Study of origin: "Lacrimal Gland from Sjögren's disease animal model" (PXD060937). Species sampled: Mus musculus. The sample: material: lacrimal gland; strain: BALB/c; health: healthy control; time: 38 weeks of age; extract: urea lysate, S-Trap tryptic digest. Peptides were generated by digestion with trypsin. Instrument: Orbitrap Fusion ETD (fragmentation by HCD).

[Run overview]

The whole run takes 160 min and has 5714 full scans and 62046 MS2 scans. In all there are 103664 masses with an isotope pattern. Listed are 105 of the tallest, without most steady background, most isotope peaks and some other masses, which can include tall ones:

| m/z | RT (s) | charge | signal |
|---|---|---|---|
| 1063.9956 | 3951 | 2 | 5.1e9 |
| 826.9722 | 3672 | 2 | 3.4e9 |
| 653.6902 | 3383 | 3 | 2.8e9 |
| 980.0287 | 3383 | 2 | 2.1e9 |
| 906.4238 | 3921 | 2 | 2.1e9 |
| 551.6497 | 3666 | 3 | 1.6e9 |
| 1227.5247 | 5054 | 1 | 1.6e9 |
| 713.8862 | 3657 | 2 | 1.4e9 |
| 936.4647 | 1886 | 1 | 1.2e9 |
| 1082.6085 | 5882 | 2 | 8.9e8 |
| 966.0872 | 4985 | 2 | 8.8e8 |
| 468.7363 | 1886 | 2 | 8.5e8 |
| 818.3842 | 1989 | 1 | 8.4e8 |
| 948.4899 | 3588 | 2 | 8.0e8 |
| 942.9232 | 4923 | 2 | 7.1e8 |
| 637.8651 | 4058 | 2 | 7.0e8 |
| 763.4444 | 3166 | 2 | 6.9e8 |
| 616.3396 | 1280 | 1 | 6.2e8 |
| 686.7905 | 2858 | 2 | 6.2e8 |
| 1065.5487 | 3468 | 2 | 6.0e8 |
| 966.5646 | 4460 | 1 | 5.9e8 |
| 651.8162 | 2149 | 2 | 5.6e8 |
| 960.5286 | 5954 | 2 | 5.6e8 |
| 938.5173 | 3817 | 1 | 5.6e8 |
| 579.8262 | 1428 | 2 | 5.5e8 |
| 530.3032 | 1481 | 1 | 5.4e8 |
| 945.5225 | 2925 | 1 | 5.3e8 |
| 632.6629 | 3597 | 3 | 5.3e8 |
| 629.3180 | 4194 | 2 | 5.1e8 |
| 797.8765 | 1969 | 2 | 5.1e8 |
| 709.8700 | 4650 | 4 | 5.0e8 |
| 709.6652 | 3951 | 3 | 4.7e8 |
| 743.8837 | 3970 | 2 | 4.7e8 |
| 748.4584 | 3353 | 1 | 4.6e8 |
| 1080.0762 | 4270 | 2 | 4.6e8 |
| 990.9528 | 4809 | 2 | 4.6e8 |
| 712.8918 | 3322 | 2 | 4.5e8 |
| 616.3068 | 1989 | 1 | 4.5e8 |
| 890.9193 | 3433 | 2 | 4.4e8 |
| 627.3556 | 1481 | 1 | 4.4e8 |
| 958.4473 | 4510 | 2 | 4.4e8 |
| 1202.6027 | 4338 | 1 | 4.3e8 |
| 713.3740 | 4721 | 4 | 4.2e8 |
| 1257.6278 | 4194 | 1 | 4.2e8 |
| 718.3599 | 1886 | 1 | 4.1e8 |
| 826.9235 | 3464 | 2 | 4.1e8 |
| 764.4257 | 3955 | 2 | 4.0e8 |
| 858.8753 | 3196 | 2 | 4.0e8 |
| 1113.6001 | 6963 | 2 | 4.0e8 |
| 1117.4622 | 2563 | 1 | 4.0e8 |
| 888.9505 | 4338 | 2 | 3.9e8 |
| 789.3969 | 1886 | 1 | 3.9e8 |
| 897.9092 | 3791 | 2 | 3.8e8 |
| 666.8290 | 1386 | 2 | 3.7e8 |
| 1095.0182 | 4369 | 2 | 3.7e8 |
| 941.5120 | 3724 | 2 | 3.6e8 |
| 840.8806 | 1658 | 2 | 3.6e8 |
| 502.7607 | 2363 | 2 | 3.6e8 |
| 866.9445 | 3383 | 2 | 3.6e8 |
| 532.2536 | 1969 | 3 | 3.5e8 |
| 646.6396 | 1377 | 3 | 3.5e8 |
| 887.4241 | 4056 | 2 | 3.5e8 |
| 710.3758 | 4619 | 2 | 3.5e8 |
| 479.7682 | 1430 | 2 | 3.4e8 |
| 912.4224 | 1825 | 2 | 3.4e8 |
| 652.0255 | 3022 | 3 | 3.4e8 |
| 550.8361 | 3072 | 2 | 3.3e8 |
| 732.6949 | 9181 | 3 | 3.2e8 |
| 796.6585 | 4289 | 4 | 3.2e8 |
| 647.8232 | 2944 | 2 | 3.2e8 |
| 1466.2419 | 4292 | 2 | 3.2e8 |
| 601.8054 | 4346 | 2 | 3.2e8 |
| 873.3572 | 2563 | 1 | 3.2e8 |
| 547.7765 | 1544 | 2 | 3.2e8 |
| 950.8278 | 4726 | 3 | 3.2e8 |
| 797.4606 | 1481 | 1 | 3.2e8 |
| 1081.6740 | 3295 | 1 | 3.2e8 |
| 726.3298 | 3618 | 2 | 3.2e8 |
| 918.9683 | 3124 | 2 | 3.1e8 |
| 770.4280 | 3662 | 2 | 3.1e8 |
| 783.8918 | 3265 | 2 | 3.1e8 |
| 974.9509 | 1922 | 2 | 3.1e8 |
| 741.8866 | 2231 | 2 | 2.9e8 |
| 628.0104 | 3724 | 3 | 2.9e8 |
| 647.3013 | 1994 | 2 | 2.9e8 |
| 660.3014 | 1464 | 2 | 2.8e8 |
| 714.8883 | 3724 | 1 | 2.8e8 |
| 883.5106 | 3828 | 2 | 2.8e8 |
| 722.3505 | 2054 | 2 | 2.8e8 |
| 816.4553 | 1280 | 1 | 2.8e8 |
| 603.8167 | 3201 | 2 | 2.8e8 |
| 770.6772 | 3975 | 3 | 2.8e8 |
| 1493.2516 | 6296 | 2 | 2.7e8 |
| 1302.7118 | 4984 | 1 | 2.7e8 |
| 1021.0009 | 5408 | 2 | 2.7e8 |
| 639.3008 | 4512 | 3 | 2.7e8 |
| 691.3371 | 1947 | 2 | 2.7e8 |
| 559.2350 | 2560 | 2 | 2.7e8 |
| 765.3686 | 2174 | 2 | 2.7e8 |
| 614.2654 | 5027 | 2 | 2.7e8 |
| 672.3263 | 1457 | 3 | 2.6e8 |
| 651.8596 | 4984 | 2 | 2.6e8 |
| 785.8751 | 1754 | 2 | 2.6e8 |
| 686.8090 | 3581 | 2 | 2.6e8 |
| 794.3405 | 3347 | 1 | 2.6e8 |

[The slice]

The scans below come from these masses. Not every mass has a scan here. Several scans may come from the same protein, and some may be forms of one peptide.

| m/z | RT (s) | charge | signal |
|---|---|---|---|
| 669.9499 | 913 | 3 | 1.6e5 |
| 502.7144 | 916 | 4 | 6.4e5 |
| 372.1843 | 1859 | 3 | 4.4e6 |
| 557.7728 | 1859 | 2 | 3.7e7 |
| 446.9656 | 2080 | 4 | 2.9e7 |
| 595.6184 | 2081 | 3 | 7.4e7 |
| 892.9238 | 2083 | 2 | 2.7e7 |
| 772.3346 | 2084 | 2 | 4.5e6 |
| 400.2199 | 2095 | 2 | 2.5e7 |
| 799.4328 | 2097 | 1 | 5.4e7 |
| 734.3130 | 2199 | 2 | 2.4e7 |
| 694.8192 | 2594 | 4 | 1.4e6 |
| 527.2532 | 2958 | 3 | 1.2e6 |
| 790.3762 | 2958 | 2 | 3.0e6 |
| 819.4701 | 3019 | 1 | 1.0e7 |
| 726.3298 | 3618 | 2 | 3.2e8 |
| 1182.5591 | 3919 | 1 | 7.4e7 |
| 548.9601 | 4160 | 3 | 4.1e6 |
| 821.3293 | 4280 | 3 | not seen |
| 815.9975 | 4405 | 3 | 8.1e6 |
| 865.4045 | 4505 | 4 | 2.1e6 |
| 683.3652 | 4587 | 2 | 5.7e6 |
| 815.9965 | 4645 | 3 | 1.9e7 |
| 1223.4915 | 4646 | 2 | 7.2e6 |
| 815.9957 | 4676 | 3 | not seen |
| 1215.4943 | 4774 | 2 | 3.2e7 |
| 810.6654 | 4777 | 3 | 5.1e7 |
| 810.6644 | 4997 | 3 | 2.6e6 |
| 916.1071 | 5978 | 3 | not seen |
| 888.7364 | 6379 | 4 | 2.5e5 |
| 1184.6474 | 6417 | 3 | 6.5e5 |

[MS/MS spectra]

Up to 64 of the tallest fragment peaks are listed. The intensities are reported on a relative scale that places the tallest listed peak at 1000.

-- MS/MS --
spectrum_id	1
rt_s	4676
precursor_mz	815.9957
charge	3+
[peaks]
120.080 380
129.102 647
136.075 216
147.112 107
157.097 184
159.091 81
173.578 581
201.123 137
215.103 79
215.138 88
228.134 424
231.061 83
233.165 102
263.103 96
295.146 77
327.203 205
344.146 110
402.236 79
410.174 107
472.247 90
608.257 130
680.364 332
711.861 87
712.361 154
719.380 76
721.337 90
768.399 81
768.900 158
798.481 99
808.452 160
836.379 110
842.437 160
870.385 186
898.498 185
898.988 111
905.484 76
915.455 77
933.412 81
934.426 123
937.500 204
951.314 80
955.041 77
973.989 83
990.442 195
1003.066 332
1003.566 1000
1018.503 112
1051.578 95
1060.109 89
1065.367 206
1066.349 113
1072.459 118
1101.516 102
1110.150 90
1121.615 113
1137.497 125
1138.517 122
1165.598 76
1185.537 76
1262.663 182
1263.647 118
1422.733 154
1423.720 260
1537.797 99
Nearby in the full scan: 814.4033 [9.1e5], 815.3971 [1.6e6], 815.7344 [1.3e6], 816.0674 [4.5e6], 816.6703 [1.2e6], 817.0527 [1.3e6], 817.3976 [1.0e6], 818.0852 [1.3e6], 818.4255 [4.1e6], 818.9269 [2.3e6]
Best candidate: DM(ox)HGDSEYNIMFGPDIC(mmts)GPGTK - high, 90%
Peaks accounted for:
147.112  y1
402.236  y4
608.257  y6
721.337  y7
836.379  y8
933.412  y9
990.442  y10
1137.497  y11
951.314  b8
1065.367  b9
129.102  y1-H2O
410.174  y8-NH3++
120.080  immonium F
136.075  immonium Y
Probably co-isolated: GVDDLDFFIGDEAIEKPTYATK (3+, m/z 815.40): b2 157.097, y6 680.364, y7 808.452, y8 937.500, y10 1121.615

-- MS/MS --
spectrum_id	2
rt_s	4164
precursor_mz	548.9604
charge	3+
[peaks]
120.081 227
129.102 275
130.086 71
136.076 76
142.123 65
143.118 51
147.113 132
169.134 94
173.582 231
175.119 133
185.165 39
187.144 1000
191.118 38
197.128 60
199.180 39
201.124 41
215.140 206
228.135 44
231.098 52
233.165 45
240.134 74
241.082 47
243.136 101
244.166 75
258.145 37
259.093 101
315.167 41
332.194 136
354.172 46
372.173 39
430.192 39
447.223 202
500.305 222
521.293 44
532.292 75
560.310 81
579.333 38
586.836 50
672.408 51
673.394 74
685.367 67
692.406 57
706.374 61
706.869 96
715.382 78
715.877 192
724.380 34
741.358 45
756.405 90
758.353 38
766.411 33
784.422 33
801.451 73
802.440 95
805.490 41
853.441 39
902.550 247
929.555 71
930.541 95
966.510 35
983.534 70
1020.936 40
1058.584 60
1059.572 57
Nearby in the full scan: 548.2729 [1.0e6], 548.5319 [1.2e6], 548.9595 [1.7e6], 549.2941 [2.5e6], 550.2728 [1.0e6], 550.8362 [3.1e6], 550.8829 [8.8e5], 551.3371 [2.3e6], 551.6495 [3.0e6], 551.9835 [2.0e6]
Best candidate: TIEELEKELLN(deam)GQK - very high, 98%
Peaks accounted for:
147.113  y1
332.194  y3
447.223  y4
560.310  y5
673.394  y6
802.440  y7
930.541  y8
1059.572  y9
586.836  y10++
715.877  y12++
215.140  b2
129.102  y1-H2O
130.086  y1-NH3
258.145  y2-NH3
315.167  y3-NH3
430.192  y4-NH3
784.422  y7-H2O
521.293  y9-H2O++
706.869  y12-H2O++
197.128  b2-H2O
187.144  a2
231.098  internal EE-CO
241.082  internal EE-H2O
243.136  internal IE
259.093  internal EE

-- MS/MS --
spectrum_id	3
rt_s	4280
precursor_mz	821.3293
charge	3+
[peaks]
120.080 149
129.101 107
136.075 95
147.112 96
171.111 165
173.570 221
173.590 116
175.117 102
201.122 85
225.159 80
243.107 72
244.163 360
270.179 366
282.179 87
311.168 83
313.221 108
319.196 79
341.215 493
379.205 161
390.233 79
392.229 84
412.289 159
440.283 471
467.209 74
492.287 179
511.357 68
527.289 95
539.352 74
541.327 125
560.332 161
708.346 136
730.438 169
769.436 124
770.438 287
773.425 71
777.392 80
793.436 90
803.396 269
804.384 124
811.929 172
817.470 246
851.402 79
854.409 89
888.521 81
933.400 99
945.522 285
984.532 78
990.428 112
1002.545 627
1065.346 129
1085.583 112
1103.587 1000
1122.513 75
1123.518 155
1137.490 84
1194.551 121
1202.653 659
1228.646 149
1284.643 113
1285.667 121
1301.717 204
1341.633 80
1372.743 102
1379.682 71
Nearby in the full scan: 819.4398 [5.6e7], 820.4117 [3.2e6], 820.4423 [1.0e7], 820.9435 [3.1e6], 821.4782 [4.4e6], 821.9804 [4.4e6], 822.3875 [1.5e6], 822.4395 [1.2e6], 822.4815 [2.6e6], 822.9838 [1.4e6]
Relative to scan 1, this peptide measures about 16.00 Da heavier. The peaks in common include scan 1's b9, y1, y9, y10 and y11.
Best candidate: DM(ox)HGDSEYNIM(ox)FGPDIC(mmts)GPGTK - low, 60%
Peaks accounted for:
147.112  y1
933.400  y9
467.209  y9++
990.428  y10
1137.490  y11
1065.346  b9
129.101  y1-H2O
120.080  immonium F
136.075  immonium Y
Probably co-isolated: GLVAVVTGGASGLGLATAK (2+, m/z 821.48): b2 171.111, b3 270.179, y3 319.196, b4 341.215, y4 390.233, b5 440.283, b6 539.352, y6 560.332, y8 730.438, y9 817.470, y11 945.522, y12 1002.545, y13 1103.587, y14 1202.653

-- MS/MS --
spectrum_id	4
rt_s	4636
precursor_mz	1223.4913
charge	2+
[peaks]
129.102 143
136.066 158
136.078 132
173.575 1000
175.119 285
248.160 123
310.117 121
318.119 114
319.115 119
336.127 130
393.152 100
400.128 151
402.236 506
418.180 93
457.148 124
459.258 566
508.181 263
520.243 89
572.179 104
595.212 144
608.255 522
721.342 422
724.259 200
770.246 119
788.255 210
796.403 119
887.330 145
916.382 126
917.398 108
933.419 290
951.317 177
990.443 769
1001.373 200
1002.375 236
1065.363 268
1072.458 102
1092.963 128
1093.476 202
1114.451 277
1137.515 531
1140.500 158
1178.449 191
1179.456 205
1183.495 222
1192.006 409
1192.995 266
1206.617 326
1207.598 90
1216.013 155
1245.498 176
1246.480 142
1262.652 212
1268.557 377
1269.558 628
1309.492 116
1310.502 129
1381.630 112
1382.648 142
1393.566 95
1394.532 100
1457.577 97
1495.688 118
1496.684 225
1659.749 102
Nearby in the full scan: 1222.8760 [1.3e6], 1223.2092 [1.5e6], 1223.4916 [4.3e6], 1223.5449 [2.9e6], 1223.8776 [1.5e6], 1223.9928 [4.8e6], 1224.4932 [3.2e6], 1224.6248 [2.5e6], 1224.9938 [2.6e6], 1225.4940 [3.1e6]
Same neutral mass as scan 1, in a different charge state. Shared peaks include that scan's b8, b9, y4, y6, y7, y9, y10 and y11.
Best candidate: DM(ox)HGDSEYNIMFGPDIC(mmts)GPGTK - very high, 99%
Peaks accounted for:
248.160  y2
402.236  y4
459.258  y5
608.255  y6
721.342  y7
933.419  y9
990.443  y10
1137.515  y11
1268.557  y12
1381.630  y13
1495.688  y14
400.128  b3
457.148  b4
572.179  b5
788.255  b7
951.317  b8
1065.363  b9
1178.449  b10
1309.492  b11
129.102  y1-H2O
916.382  y9-NH3
393.152  b4-CH4SO
508.181  b5-CH4SO
595.212  b6-CH4SO
724.259  b7-CH4SO
770.246  b7-H2O
1114.451  b10-CH4SO
310.117  internal HGD
520.243  internal EYNI
136.078  immonium Y
1179.456  b10 13C
1310.502  b11 13C

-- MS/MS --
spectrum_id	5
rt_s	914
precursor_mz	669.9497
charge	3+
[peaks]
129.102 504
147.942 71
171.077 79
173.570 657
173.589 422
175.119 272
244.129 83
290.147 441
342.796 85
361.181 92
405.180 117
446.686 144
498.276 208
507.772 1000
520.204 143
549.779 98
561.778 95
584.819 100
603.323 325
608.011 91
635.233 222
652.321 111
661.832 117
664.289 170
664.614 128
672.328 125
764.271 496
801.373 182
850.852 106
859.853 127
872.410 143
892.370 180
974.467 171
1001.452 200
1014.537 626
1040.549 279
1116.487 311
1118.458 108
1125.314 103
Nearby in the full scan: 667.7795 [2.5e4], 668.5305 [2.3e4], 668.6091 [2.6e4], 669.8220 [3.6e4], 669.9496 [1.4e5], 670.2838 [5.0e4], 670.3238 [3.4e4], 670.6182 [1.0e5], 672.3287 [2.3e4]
Best candidate: RKEEEEAEDKEDDDDR - very high, 99%
Peaks accounted for:
175.119  y1
290.147  y2
405.180  y3
520.204  y4
635.233  y5
764.271  y6
892.370  y7
446.686  y7++
672.328  b5
801.373  b6
872.410  b7
1001.452  b8
1116.487  b9
859.853  b14++
850.852  b14-H2O++

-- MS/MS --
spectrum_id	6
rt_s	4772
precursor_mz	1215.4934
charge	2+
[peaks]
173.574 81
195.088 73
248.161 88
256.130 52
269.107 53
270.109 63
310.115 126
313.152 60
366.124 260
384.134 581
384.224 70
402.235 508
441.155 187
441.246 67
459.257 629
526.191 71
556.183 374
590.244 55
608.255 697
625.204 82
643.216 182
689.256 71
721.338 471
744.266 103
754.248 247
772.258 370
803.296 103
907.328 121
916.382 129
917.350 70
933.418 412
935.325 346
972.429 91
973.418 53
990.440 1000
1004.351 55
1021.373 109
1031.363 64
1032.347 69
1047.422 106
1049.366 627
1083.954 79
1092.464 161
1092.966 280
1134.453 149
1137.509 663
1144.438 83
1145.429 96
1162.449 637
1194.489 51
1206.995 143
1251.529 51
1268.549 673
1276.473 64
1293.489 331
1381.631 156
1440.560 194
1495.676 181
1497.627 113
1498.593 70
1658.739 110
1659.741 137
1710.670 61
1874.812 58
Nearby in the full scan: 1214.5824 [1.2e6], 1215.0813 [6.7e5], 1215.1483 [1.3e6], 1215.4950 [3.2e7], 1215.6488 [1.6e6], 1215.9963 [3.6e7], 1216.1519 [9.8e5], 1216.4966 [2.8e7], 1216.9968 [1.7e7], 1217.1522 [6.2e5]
Compared with scan 1, this peptide measures about 15.99 Da lighter. The peaks in common include scan 1's y4, y6, y7, y9, y10 and y11. Moved by the same mass: that scan's b8 to 935.325, b9 to 1049.366.
Best candidate: DMHGDSEYNIMFGPDIC(mmts)GPGTK - very high, 99%
Peaks accounted for:
248.161  y2
402.235  y4
459.257  y5
608.255  y6
721.338  y7
933.418  y9
990.440  y10
1137.509  y11
1268.549  y12
1381.631  y13
1495.676  y14
1658.739  y15
1874.812  y17
1092.464  y20++
384.134  b3
441.155  b4
556.183  b5
643.216  b6
772.258  b7
935.325  b8
1049.366  b9
1162.449  b10
1293.489  b11
1440.560  b12
384.224  y4-H2O
441.246  y5-H2O
590.244  y6-H2O
972.429  y10-H2O
973.418  y10-NH3
1251.529  y12-NH3
1083.954  y20-NH3++
366.124  b3-H2O
625.204  b6-H2O
754.248  b7-H2O
1031.363  b9-H2O
1032.347  b9-NH3
1144.438  b10-H2O
1145.429  b10-NH3
1276.473  b11-NH3
744.266  a7
907.328  a8
1021.373  a9
1134.453  a10
1206.995  prec-NH3++
195.088  internal HG
256.130  internal PGT
269.107  internal MH
270.109  internal GPD
310.115  internal HGD
313.152  internal GPGT
1092.966  y20++ 13C
1659.741  y15 13C

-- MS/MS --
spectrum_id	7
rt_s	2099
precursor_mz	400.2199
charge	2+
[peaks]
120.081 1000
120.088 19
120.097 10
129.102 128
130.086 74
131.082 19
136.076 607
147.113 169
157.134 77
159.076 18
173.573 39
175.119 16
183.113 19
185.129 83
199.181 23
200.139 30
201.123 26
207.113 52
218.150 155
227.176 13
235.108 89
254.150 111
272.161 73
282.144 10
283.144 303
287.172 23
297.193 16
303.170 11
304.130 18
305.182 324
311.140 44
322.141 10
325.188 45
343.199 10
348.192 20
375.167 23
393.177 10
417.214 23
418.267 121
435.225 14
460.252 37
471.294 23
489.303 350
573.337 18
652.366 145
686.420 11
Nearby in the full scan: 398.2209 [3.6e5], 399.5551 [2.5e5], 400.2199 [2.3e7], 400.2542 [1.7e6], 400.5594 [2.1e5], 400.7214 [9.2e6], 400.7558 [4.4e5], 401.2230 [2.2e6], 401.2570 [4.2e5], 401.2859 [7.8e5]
Best candidate: FYALSAK - high, 95%
Peaks accounted for:
147.113  y1
218.150  y2
305.182  y3
418.267  y4
489.303  y5
652.366  y6
311.140  b2
129.102  y1-H2O
130.086  y1-NH3
200.139  y2-H2O
201.123  y2-NH3
287.172  y3-H2O
471.294  y5-H2O
283.144  a2
131.082  internal SA-CO
157.134  internal AL-CO
159.076  internal SA
185.129  internal AL
207.113  internal YA-CO
235.108  internal YA
254.150  internal ALS-H2O
272.161  internal ALS
343.199  internal ALSA
348.192  internal YAL
435.225  internal YALS
120.081  immonium F
136.076  immonium Y

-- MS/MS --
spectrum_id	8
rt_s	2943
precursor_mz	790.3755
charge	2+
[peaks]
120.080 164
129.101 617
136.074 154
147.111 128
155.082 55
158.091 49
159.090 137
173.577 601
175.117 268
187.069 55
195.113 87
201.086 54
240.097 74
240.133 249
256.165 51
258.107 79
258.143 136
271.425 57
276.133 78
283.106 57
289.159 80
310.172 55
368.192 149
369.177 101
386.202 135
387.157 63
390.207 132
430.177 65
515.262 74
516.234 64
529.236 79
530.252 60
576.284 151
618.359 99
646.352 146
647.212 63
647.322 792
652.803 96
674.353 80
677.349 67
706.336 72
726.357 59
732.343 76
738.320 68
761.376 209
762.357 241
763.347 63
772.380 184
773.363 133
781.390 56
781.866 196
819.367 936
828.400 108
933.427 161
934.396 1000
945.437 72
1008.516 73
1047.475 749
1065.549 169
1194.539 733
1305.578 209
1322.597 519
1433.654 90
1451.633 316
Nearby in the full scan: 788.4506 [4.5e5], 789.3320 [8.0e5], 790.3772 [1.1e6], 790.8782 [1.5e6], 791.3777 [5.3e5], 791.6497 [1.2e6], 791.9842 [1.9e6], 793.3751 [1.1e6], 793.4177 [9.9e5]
Best candidate: KEQFLDGDAWTNR - very high, 99%
Peaks accounted for:
175.117  y1
289.159  y2
390.207  y3
576.284  y4
647.322  y5
762.357  y6
819.367  y7
934.396  y8
1047.475  y9
1194.539  y10
1322.597  y11
1451.633  y12
258.143  b2
386.202  b3
646.352  b5
761.376  b6
933.427  b8
158.091  y1-NH3
1305.578  y11-NH3
652.803  y11-H2O++
240.133  b2-H2O
368.192  b3-H2O
369.177  b3-NH3
515.262  b4-H2O
516.234  b4-NH3
618.359  a5
781.866  prec-NH3++
187.069  internal DA
240.097  internal EQ-H2O
258.107  internal EQ
276.133  internal QF
120.080  immonium F
159.090  immonium W

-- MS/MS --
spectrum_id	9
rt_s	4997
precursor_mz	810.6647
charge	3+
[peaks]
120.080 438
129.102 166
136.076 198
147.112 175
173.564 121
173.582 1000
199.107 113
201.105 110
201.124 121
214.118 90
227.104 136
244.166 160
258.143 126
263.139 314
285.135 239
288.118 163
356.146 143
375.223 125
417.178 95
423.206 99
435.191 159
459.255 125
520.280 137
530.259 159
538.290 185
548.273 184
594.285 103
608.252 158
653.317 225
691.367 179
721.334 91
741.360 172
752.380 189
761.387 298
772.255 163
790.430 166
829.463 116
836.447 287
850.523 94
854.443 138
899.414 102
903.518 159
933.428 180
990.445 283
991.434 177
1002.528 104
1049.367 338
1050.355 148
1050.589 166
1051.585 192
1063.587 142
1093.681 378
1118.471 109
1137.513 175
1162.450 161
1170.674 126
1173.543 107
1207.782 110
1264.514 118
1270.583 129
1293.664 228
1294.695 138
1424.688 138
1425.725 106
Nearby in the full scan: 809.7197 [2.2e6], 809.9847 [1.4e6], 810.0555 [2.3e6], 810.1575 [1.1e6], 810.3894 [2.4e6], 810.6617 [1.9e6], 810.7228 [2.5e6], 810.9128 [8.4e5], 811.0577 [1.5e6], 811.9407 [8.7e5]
The same neutral mass as scan 6, at another charge, but 4 min later. Shared peaks include that scan's b9, b10, y5, y6, y7, y9, y10 and y11.
Best candidate: DMHGDSEYNIMFGPDIC(mmts)GPGTK - high, 90%
Peaks accounted for:
147.112  y1
459.255  y5
608.252  y6
721.334  y7
933.428  y9
990.445  y10
1137.513  y11
772.255  b7
1049.367  b9
1162.450  b10
129.102  y1-H2O
356.146  a3
417.178  internal FGPD
120.080  immonium F
136.076  immonium Y

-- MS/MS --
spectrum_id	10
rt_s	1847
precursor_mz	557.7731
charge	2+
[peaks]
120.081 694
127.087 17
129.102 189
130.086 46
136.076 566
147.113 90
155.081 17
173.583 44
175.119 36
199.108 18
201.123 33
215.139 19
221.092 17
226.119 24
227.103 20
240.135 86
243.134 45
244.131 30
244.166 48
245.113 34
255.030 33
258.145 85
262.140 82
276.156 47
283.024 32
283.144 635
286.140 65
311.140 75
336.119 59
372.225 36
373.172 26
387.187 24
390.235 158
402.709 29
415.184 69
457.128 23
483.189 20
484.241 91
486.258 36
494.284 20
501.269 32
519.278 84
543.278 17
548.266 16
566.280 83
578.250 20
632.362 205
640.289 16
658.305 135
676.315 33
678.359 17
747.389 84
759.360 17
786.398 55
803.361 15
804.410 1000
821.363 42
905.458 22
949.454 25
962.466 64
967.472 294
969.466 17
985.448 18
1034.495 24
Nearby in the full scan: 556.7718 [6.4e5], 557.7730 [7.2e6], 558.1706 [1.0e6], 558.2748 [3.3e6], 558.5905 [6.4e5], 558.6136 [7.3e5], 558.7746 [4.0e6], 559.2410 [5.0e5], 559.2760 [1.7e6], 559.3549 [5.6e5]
Best candidate: FYGDLEKDK - very high, 99%
Peaks accounted for:
147.113  y1
262.140  y2
390.235  y3
519.278  y4
632.362  y5
747.389  y6
804.410  y7
402.709  y7++
967.472  y8
484.241  y8++
311.140  b2
483.189  b4
129.102  y1-H2O
130.086  y1-NH3
244.131  y2-H2O
245.113  y2-NH3
372.225  y3-H2O
501.269  y4-H2O
786.398  y7-H2O
283.144  a2
215.139  internal LE-CO
221.092  internal YG
240.135  internal EK-H2O
243.134  internal LE
258.145  internal EK
286.140  internal GDL
336.119  internal YGD
373.172  internal EKD
415.184  internal GDLE
486.258  internal DLEK
120.081  immonium F
136.076  immonium Y

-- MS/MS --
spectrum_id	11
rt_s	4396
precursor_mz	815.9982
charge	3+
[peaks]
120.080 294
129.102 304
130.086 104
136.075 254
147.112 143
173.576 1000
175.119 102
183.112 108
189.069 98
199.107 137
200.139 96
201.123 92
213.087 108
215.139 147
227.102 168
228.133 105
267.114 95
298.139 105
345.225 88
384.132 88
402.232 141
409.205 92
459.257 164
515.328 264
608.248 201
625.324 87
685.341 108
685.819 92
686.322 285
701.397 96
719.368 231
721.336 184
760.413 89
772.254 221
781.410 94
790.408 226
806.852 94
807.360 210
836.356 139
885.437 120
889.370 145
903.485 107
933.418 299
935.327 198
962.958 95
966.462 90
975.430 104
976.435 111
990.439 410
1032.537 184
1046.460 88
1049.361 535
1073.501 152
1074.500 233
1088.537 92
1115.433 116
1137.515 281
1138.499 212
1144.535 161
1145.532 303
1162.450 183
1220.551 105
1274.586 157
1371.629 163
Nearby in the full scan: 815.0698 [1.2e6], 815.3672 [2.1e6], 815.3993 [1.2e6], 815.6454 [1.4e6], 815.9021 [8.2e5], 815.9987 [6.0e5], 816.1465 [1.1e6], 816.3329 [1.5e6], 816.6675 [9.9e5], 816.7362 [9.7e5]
Same neutral mass as scan 4, in a different charge state, but 4 min earlier. A modification may sit on another residue here, which would move the fragments between the two sites. Recurring here: that scan's y4, y5, y6, y7, y9, y10 and y11.
Best candidate: DMHGDSEYNIM(ox)FGPDIC(mmts)GPGTK - very high, 99%
Peaks accounted for:
147.112  y1
402.232  y4
459.257  y5
608.248  y6
721.336  y7
836.356  y8
933.418  y9
990.439  y10
1137.515  y11
384.132  b3
772.254  b7
935.327  b8
1049.361  b9
1162.450  b10
129.102  y1-H2O
130.086  y1-NH3
120.080  immonium F
136.075  immonium Y
Probably co-isolated: MGAPEAGMAEYLFDK (2+, m/z 815.37): b2 189.069, y3 409.205, y7 885.437, y9 1073.501, y10 1144.535

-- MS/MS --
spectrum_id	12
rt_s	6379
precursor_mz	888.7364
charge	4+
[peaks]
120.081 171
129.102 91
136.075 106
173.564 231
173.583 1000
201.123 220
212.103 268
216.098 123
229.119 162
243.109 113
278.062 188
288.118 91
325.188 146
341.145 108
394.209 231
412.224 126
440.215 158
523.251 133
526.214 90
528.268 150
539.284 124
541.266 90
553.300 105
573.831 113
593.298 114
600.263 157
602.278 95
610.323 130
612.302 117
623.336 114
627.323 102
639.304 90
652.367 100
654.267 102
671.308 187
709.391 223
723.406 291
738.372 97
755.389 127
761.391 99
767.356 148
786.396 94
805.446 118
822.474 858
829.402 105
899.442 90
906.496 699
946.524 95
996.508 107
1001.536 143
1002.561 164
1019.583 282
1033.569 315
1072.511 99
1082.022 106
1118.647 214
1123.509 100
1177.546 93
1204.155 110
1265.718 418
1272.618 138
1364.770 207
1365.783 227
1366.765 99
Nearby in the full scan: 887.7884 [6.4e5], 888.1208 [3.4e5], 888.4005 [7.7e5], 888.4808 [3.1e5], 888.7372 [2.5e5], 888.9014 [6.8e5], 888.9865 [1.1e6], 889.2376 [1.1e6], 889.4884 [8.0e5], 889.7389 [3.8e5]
Best candidate: LPENVVAVPNLSEAVQDADLLVFVIPHQFIHK - high, 90%
Peaks accounted for:
906.496  y7
1019.583  y8
1118.647  y9
1265.718  y10
946.524  y16++
553.300  b5
652.367  b6
723.406  b7
822.474  b8
1033.569  b10
129.102  y1-H2O
1002.561  y8-NH3
805.446  b8-NH3
288.118  internal SEA
325.188  internal PNL
341.145  internal PEN
440.215  internal PENV
539.284  internal PENVV
541.266  internal PNLSE
610.323  internal PENVVA
612.302  internal PNLSEA
120.081  immonium F

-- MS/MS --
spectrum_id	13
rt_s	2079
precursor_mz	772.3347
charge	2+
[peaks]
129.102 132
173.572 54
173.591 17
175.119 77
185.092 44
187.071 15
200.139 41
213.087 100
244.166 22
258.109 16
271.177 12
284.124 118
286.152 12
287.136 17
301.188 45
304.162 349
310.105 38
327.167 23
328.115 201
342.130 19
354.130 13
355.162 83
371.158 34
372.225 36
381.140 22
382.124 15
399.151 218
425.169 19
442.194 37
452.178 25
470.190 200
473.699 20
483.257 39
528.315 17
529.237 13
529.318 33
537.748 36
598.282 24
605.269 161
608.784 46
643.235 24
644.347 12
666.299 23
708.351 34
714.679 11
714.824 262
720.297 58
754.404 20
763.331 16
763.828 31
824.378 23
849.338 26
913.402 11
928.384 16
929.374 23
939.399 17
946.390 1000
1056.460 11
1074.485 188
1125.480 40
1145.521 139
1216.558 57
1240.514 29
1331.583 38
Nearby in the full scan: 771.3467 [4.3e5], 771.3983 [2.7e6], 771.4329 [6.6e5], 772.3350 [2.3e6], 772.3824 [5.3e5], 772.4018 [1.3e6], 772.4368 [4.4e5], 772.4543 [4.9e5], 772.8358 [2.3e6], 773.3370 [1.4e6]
Best candidate: DPDAAKPEDWDER - very high, 99%
Peaks accounted for:
175.119  y1
304.162  y2
605.269  y4
720.297  y5
849.338  y6
425.169  y6++
946.390  y7
473.699  y7++
1074.485  y8
537.748  y8++
1145.521  y9
1216.558  y10
608.784  y10++
1331.583  y11
666.299  y11++
714.824  y12++
213.087  b2
328.115  b3
399.151  b4
470.190  b5
598.282  b6
824.378  b8
939.399  b9
1125.480  b10
1240.514  b11
286.152  y2-H2O
287.136  y2-NH3
928.384  y7-H2O
929.374  y7-NH3
529.237  y8-NH3++
310.105  b3-H2O
381.140  b4-H2O
452.178  b5-H2O
185.092  a2
371.158  a4
442.194  a5
763.331  prec-H2O++
763.828  prec-NH3++
187.071  internal DA
200.139  internal AK
258.109  internal DAA
271.177  internal AAK
284.124  internal PDA
342.130  internal PED
355.162  internal PDAA
483.257  internal PDAAK
643.235  internal PEDWD

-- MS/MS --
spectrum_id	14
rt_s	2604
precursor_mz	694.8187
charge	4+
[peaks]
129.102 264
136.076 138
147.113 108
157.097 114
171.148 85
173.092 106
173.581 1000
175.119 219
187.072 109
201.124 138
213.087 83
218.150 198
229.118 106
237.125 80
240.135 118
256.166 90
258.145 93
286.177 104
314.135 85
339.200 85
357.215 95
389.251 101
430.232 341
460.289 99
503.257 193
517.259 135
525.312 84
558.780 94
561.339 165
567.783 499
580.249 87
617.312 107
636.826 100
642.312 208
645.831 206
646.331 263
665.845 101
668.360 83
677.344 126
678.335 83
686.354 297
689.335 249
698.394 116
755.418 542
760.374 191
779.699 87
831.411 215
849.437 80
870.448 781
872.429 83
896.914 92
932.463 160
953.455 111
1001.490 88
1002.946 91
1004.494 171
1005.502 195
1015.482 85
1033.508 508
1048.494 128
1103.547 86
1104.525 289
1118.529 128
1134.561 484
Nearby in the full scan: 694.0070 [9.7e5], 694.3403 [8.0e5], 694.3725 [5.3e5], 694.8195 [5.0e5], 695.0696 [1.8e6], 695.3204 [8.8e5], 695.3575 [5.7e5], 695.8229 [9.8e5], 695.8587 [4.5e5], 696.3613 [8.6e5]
Best candidate: IDDPTDSKPEDWDKP(ox)EHIPDPDAK - very low, 35%
Peaks accounted for:
147.113  y1
218.150  y2
430.232  y4
642.312  y6
1134.561  y10
567.783  y10++
689.335  y12++
678.335  y17+++
229.118  b2
129.102  y1-H2O
558.780  y10-H2O++
1002.946  b17-NH3++
201.124  a2
314.135  internal DPT

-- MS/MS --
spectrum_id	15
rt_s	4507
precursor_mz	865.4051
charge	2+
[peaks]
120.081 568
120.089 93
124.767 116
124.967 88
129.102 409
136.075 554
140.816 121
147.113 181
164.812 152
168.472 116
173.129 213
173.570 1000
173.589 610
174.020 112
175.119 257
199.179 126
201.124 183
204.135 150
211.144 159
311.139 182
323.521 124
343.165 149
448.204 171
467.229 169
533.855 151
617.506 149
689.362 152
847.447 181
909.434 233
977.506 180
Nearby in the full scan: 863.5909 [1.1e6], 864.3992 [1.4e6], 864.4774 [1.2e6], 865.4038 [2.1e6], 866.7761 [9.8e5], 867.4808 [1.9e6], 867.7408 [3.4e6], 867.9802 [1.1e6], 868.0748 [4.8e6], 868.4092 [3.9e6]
Best candidate: unidentified

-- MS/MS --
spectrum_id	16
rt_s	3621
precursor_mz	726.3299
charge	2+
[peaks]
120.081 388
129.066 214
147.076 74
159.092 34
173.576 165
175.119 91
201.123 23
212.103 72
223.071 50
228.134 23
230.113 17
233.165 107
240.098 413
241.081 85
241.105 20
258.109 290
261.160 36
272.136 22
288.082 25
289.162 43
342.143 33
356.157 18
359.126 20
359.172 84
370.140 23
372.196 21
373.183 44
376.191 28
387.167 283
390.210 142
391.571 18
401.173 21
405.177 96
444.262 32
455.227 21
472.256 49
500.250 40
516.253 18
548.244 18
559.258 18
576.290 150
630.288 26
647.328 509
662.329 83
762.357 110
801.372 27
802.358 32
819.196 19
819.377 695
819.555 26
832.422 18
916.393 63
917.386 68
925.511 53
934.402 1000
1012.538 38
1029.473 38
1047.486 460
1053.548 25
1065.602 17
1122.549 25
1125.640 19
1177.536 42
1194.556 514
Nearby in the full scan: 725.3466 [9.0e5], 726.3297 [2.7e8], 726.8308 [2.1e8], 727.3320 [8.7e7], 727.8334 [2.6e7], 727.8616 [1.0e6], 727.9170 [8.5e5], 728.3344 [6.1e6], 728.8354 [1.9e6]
Against scan 8, this peptide measures about 128.09 Da lighter. The peaks in common include scan 8's y3, y4, y5, y6, y7, y8, y9 and y10. Moved by the same mass: scan 8's b3 to 258.109 (b2 here).
Best candidate: EQFLDGDAWTNR - very high, 99%
Peaks accounted for:
175.119  y1
289.162  y2
390.210  y3
576.290  y4
647.328  y5
762.357  y6
819.377  y7
934.402  y8
1047.486  y9
1194.556  y10
258.109  b2
405.177  b3
272.136  y2-NH3
372.196  y3-H2O
373.183  y3-NH3
559.258  y4-NH3
801.372  y7-H2O
916.393  y8-H2O
1029.473  y9-H2O
1177.536  y10-NH3
240.098  b2-H2O
241.081  b2-NH3
387.167  b3-H2O
500.250  b4-H2O
230.113  a2
233.165  internal FL-CO
261.160  internal FL
288.082  internal DGD
359.172  internal AWT
120.081  immonium F
159.092  immonium W

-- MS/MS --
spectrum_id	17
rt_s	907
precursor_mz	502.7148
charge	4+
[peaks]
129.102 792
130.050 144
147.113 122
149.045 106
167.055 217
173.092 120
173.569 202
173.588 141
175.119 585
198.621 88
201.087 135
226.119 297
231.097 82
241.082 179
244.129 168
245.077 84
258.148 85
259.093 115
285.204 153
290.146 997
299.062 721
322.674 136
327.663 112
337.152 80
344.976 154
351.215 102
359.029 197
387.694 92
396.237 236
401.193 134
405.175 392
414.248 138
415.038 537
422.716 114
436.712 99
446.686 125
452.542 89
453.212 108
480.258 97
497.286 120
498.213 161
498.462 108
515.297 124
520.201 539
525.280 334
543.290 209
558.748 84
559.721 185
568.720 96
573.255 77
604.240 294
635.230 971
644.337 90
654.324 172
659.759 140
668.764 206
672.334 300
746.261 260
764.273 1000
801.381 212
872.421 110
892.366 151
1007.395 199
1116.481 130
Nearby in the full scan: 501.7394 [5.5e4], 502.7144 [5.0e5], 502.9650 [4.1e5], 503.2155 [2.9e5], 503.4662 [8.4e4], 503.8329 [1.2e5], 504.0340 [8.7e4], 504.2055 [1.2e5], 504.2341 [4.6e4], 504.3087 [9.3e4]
Same neutral mass as scan 5, at another charge and at about the same time. The peaks in common include that scan's y1, y2, y3, y4, y5, y6, y7 and y7++.
Best candidate: RKEEEEAEDKEDDDDR - very high, 99%
Peaks accounted for:
175.119  y1
290.146  y2
405.175  y3
520.201  y4
635.230  y5
764.273  y6
892.366  y7
446.686  y7++
1007.395  y8
568.720  y9++
604.240  y10++
668.764  y11++
285.204  b2
414.248  b3
543.290  b4
672.334  b5
801.381  b6
401.193  b6++
872.421  b7
436.712  b7++
1116.481  b9
558.748  b9++
746.261  y6-H2O
559.721  y9-H2O++
659.759  y11-H2O++
396.237  b3-H2O
198.621  b3-H2O++
525.280  b4-H2O
654.324  b5-H2O
327.663  b5-H2O++
515.297  a4
644.337  a5
498.213  prec-H2O++++
498.462  prec-NH3++++
173.092  internal EA-CO
201.087  internal EA
231.097  internal EE-CO
241.082  internal EE-H2O
244.129  internal DK
245.077  internal ED
258.148  internal KE
259.093  internal EE

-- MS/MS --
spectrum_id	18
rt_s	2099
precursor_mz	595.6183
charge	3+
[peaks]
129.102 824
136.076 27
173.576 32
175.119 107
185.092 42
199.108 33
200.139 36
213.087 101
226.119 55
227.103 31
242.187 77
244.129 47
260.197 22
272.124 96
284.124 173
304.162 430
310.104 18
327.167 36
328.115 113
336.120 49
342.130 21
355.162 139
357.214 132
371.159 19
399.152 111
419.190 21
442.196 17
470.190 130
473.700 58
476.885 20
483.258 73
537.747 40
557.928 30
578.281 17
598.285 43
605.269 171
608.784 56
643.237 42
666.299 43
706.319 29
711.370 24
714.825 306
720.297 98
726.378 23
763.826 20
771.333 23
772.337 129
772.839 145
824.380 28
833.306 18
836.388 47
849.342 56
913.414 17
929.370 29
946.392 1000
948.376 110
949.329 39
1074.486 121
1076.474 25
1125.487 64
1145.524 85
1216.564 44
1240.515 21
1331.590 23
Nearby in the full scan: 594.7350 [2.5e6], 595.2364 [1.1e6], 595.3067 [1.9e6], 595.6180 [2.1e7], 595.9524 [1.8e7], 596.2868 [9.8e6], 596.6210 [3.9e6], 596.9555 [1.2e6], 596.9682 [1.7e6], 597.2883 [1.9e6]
Against scan 13, this peptide measures about 241.18 Da heavier. The peaks in common include scan 13's y8, y8++, y9, y10, y10++, y11, y11++ and y12++. Moved by the same mass: scan 13's b5 to 711.370 (b7 here).
Best candidate: IKDPDAAKPEDWDER - very high, 99%
Peaks accounted for:
175.119  y1
304.162  y2
419.190  y3
605.269  y4
720.297  y5
849.342  y6
946.392  y7
473.700  y7++
1074.486  y8
537.747  y8++
1145.524  y9
1216.564  y10
608.784  y10++
1331.590  y11
666.299  y11++
714.825  y12++
476.885  y12+++
772.337  y13++
836.388  y14++
557.928  y14+++
242.187  b2
357.214  b3
711.370  b7
929.370  y7-NH3
763.826  y13-NH3++
185.092  internal DP-CO
199.108  internal PE-CO
200.139  internal AK
213.087  internal DP
227.103  internal PE
244.129  internal KD
284.124  internal PDA
328.115  internal DPD
342.130  internal PED
355.162  internal PDAA
399.152  internal DPDA
483.258  internal PDAAK
643.237  internal PEDWD
772.839  y13++ 13C

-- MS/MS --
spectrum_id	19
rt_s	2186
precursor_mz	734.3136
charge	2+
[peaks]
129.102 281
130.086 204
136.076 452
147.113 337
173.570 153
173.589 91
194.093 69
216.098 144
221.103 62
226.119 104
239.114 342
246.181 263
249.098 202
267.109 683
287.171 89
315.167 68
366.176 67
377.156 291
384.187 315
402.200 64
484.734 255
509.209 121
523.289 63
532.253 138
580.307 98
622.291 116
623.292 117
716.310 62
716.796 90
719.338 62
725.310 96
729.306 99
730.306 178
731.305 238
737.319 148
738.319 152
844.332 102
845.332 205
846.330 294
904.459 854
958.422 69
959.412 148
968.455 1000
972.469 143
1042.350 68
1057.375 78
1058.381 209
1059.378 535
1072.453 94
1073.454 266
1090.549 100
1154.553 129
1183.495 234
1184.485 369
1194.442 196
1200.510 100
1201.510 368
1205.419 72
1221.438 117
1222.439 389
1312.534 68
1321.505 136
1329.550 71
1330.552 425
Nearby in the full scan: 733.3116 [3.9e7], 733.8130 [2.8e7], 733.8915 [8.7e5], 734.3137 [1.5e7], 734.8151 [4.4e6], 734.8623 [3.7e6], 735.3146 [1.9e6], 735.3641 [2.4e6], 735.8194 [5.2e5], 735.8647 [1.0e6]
Best candidate: HEQNIDC(triox)GGGYVK - high, 90%
Peaks accounted for:
147.113  y1
246.181  y2
523.289  y5
580.307  y6
731.305  y7
846.330  y8
959.412  y9
1073.454  y10
1201.510  y11
1330.552  y12
267.109  b2
509.209  b4
622.291  b5
737.319  b6
1059.378  b10
1222.439  b11
1321.505  b12
129.102  y1-H2O
130.086  y1-NH3
1183.495  y11-H2O
1184.485  y11-NH3
1312.534  y12-H2O
249.098  b2-H2O
377.156  b3-H2O
1042.350  b10-NH3
1205.419  b11-NH3
239.114  a2
1194.442  a11
725.310  prec-H2O++
136.076  immonium Y

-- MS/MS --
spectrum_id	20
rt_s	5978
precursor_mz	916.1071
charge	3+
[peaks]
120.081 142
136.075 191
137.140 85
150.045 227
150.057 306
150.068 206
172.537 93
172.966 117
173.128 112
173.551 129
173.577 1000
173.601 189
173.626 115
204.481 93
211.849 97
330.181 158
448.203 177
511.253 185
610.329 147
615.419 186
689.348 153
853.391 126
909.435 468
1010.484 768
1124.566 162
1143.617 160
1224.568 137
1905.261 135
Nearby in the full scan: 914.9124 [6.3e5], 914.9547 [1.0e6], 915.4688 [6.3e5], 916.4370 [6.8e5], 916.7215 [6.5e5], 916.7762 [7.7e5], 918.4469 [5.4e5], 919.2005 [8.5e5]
Best candidate: unknown

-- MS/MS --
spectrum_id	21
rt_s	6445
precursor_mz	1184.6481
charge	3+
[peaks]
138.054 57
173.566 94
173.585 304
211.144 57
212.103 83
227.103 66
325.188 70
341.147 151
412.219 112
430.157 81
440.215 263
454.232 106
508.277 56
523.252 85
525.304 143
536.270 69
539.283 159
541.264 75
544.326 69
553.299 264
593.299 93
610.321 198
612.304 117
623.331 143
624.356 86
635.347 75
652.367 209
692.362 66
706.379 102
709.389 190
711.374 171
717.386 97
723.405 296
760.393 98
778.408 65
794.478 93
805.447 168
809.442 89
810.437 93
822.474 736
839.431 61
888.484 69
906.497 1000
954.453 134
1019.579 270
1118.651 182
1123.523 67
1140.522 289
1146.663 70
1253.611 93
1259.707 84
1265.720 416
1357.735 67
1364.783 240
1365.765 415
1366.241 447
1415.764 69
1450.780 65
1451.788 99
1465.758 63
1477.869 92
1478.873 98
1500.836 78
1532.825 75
Same neutral mass as scan 12, at another charge. Shared peaks include scan 12's b5, b6, b7, b8, y7, y8, y9 and y10.
Best candidate: LPENVVAVPNLSEAVQDADLLVFVIPHQFIHK - very high, 99%
Peaks accounted for:
544.326  y4
809.442  y6
906.497  y7
1019.579  y8
1118.651  y9
1265.720  y10
1364.783  y11
1477.869  y12
1450.780  y26++
211.144  b2
454.232  b4
553.299  b5
652.367  b6
723.405  b7
822.474  b8
1146.663  b11
1532.825  b15
536.270  b5-NH3
635.347  b6-NH3
706.379  b7-NH3
805.447  b8-NH3
1415.764  b14-H2O
525.304  a5
794.478  a8
212.103  internal PN
227.103  internal PE
325.188  internal PNL
341.147  internal PEN
412.219  internal PNLS
430.157  internal QDAD
440.215  internal PENV
539.283  internal PENVV
541.264  internal PNLSE
610.321  internal PENVVA
612.304  internal PNLSEA
623.331  internal PHQFI
760.393  internal PHQFIH
1478.873  y12 13C

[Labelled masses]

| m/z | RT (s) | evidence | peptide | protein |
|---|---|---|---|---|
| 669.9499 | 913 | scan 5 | RKEEEEAEDKEDDDDR | Calr |
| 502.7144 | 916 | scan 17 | RKEEEEAEDKEDDDDR | Calr |
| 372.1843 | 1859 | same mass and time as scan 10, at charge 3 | FYGDLEKDK | Calr |
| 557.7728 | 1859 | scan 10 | FYGDLEKDK | Calr |
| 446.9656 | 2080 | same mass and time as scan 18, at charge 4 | IKDPDAAKPEDWDER | Calr |
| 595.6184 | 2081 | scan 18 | IKDPDAAKPEDWDER | Calr |
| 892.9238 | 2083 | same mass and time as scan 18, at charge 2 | IKDPDAAKPEDWDER | Calr |
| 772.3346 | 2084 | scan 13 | DPDAAKPEDWDER | Calr |
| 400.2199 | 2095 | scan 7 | FYALSAK | Calr |
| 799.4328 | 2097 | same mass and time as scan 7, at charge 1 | FYALSAK | Calr |
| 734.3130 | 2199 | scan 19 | HEQNIDC(triox)GGGYVK | Calr |
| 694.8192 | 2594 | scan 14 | IDDPTDSKPEDWDKP(ox)EHIPDPDAK (only a guess) | Calr, if the peptide is right |
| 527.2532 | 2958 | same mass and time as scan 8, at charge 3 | KEQFLDGDAWTNR | Calr |
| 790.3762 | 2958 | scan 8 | KEQFLDGDAWTNR | Calr |
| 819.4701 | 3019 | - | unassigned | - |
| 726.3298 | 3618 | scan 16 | EQFLDGDAWTNR | Calr |
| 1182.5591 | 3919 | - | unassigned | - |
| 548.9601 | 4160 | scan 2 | TIEELEKELLN(deam)GQK | Gpd1l |
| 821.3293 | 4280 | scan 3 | DM(ox)HGDSEYNIM(ox)FGPDIC(mmts)GPGTK (uncertain) | Calr, if the peptide is right |
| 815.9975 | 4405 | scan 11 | DMHGDSEYNIM(ox)FGPDIC(mmts)GPGTK | Calr |
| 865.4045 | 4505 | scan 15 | unassigned | - |
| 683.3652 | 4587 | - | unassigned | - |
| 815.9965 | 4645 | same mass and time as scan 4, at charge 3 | DM(ox)HGDSEYNIMFGPDIC(mmts)GPGTK | Calr |
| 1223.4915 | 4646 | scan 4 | DM(ox)HGDSEYNIMFGPDIC(mmts)GPGTK | Calr |
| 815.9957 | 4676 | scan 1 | DM(ox)HGDSEYNIMFGPDIC(mmts)GPGTK | Calr |
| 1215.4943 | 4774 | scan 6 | DMHGDSEYNIMFGPDIC(mmts)GPGTK | Calr |
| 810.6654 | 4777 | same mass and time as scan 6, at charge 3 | DMHGDSEYNIMFGPDIC(mmts)GPGTK | Calr |
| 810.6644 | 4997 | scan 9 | DMHGDSEYNIMFGPDIC(mmts)GPGTK | Calr |
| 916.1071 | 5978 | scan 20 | unassigned | - |
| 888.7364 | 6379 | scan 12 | LPENVVAVPNLSEAVQDADLLVFVIPHQFIHK | Gpd1l |
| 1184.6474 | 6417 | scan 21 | LPENVVAVPNLSEAVQDADLLVFVIPHQFIHK | Gpd1l |

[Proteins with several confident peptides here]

- Scans 1, 4, 5, 6, 7, 8, 9, 10, 11, 13, 16, 17, 18 and 19: 9 peptides of Calreticulin (Calr, P14211). These scans cover residues 24-36, 56-64, 74-80, 99-111, 121-142, 208-222 and 376-391 of its 416 residues. Scans 3 and 14 may belong here too.
- Scans 2, 12 and 21: 2 peptides of Glycerol-3-phosphate dehydrogenase 1-like protein (Gpd1l, Q3ULJ0). These scans cover residues 71-102 and 285-298 of its 351 residues.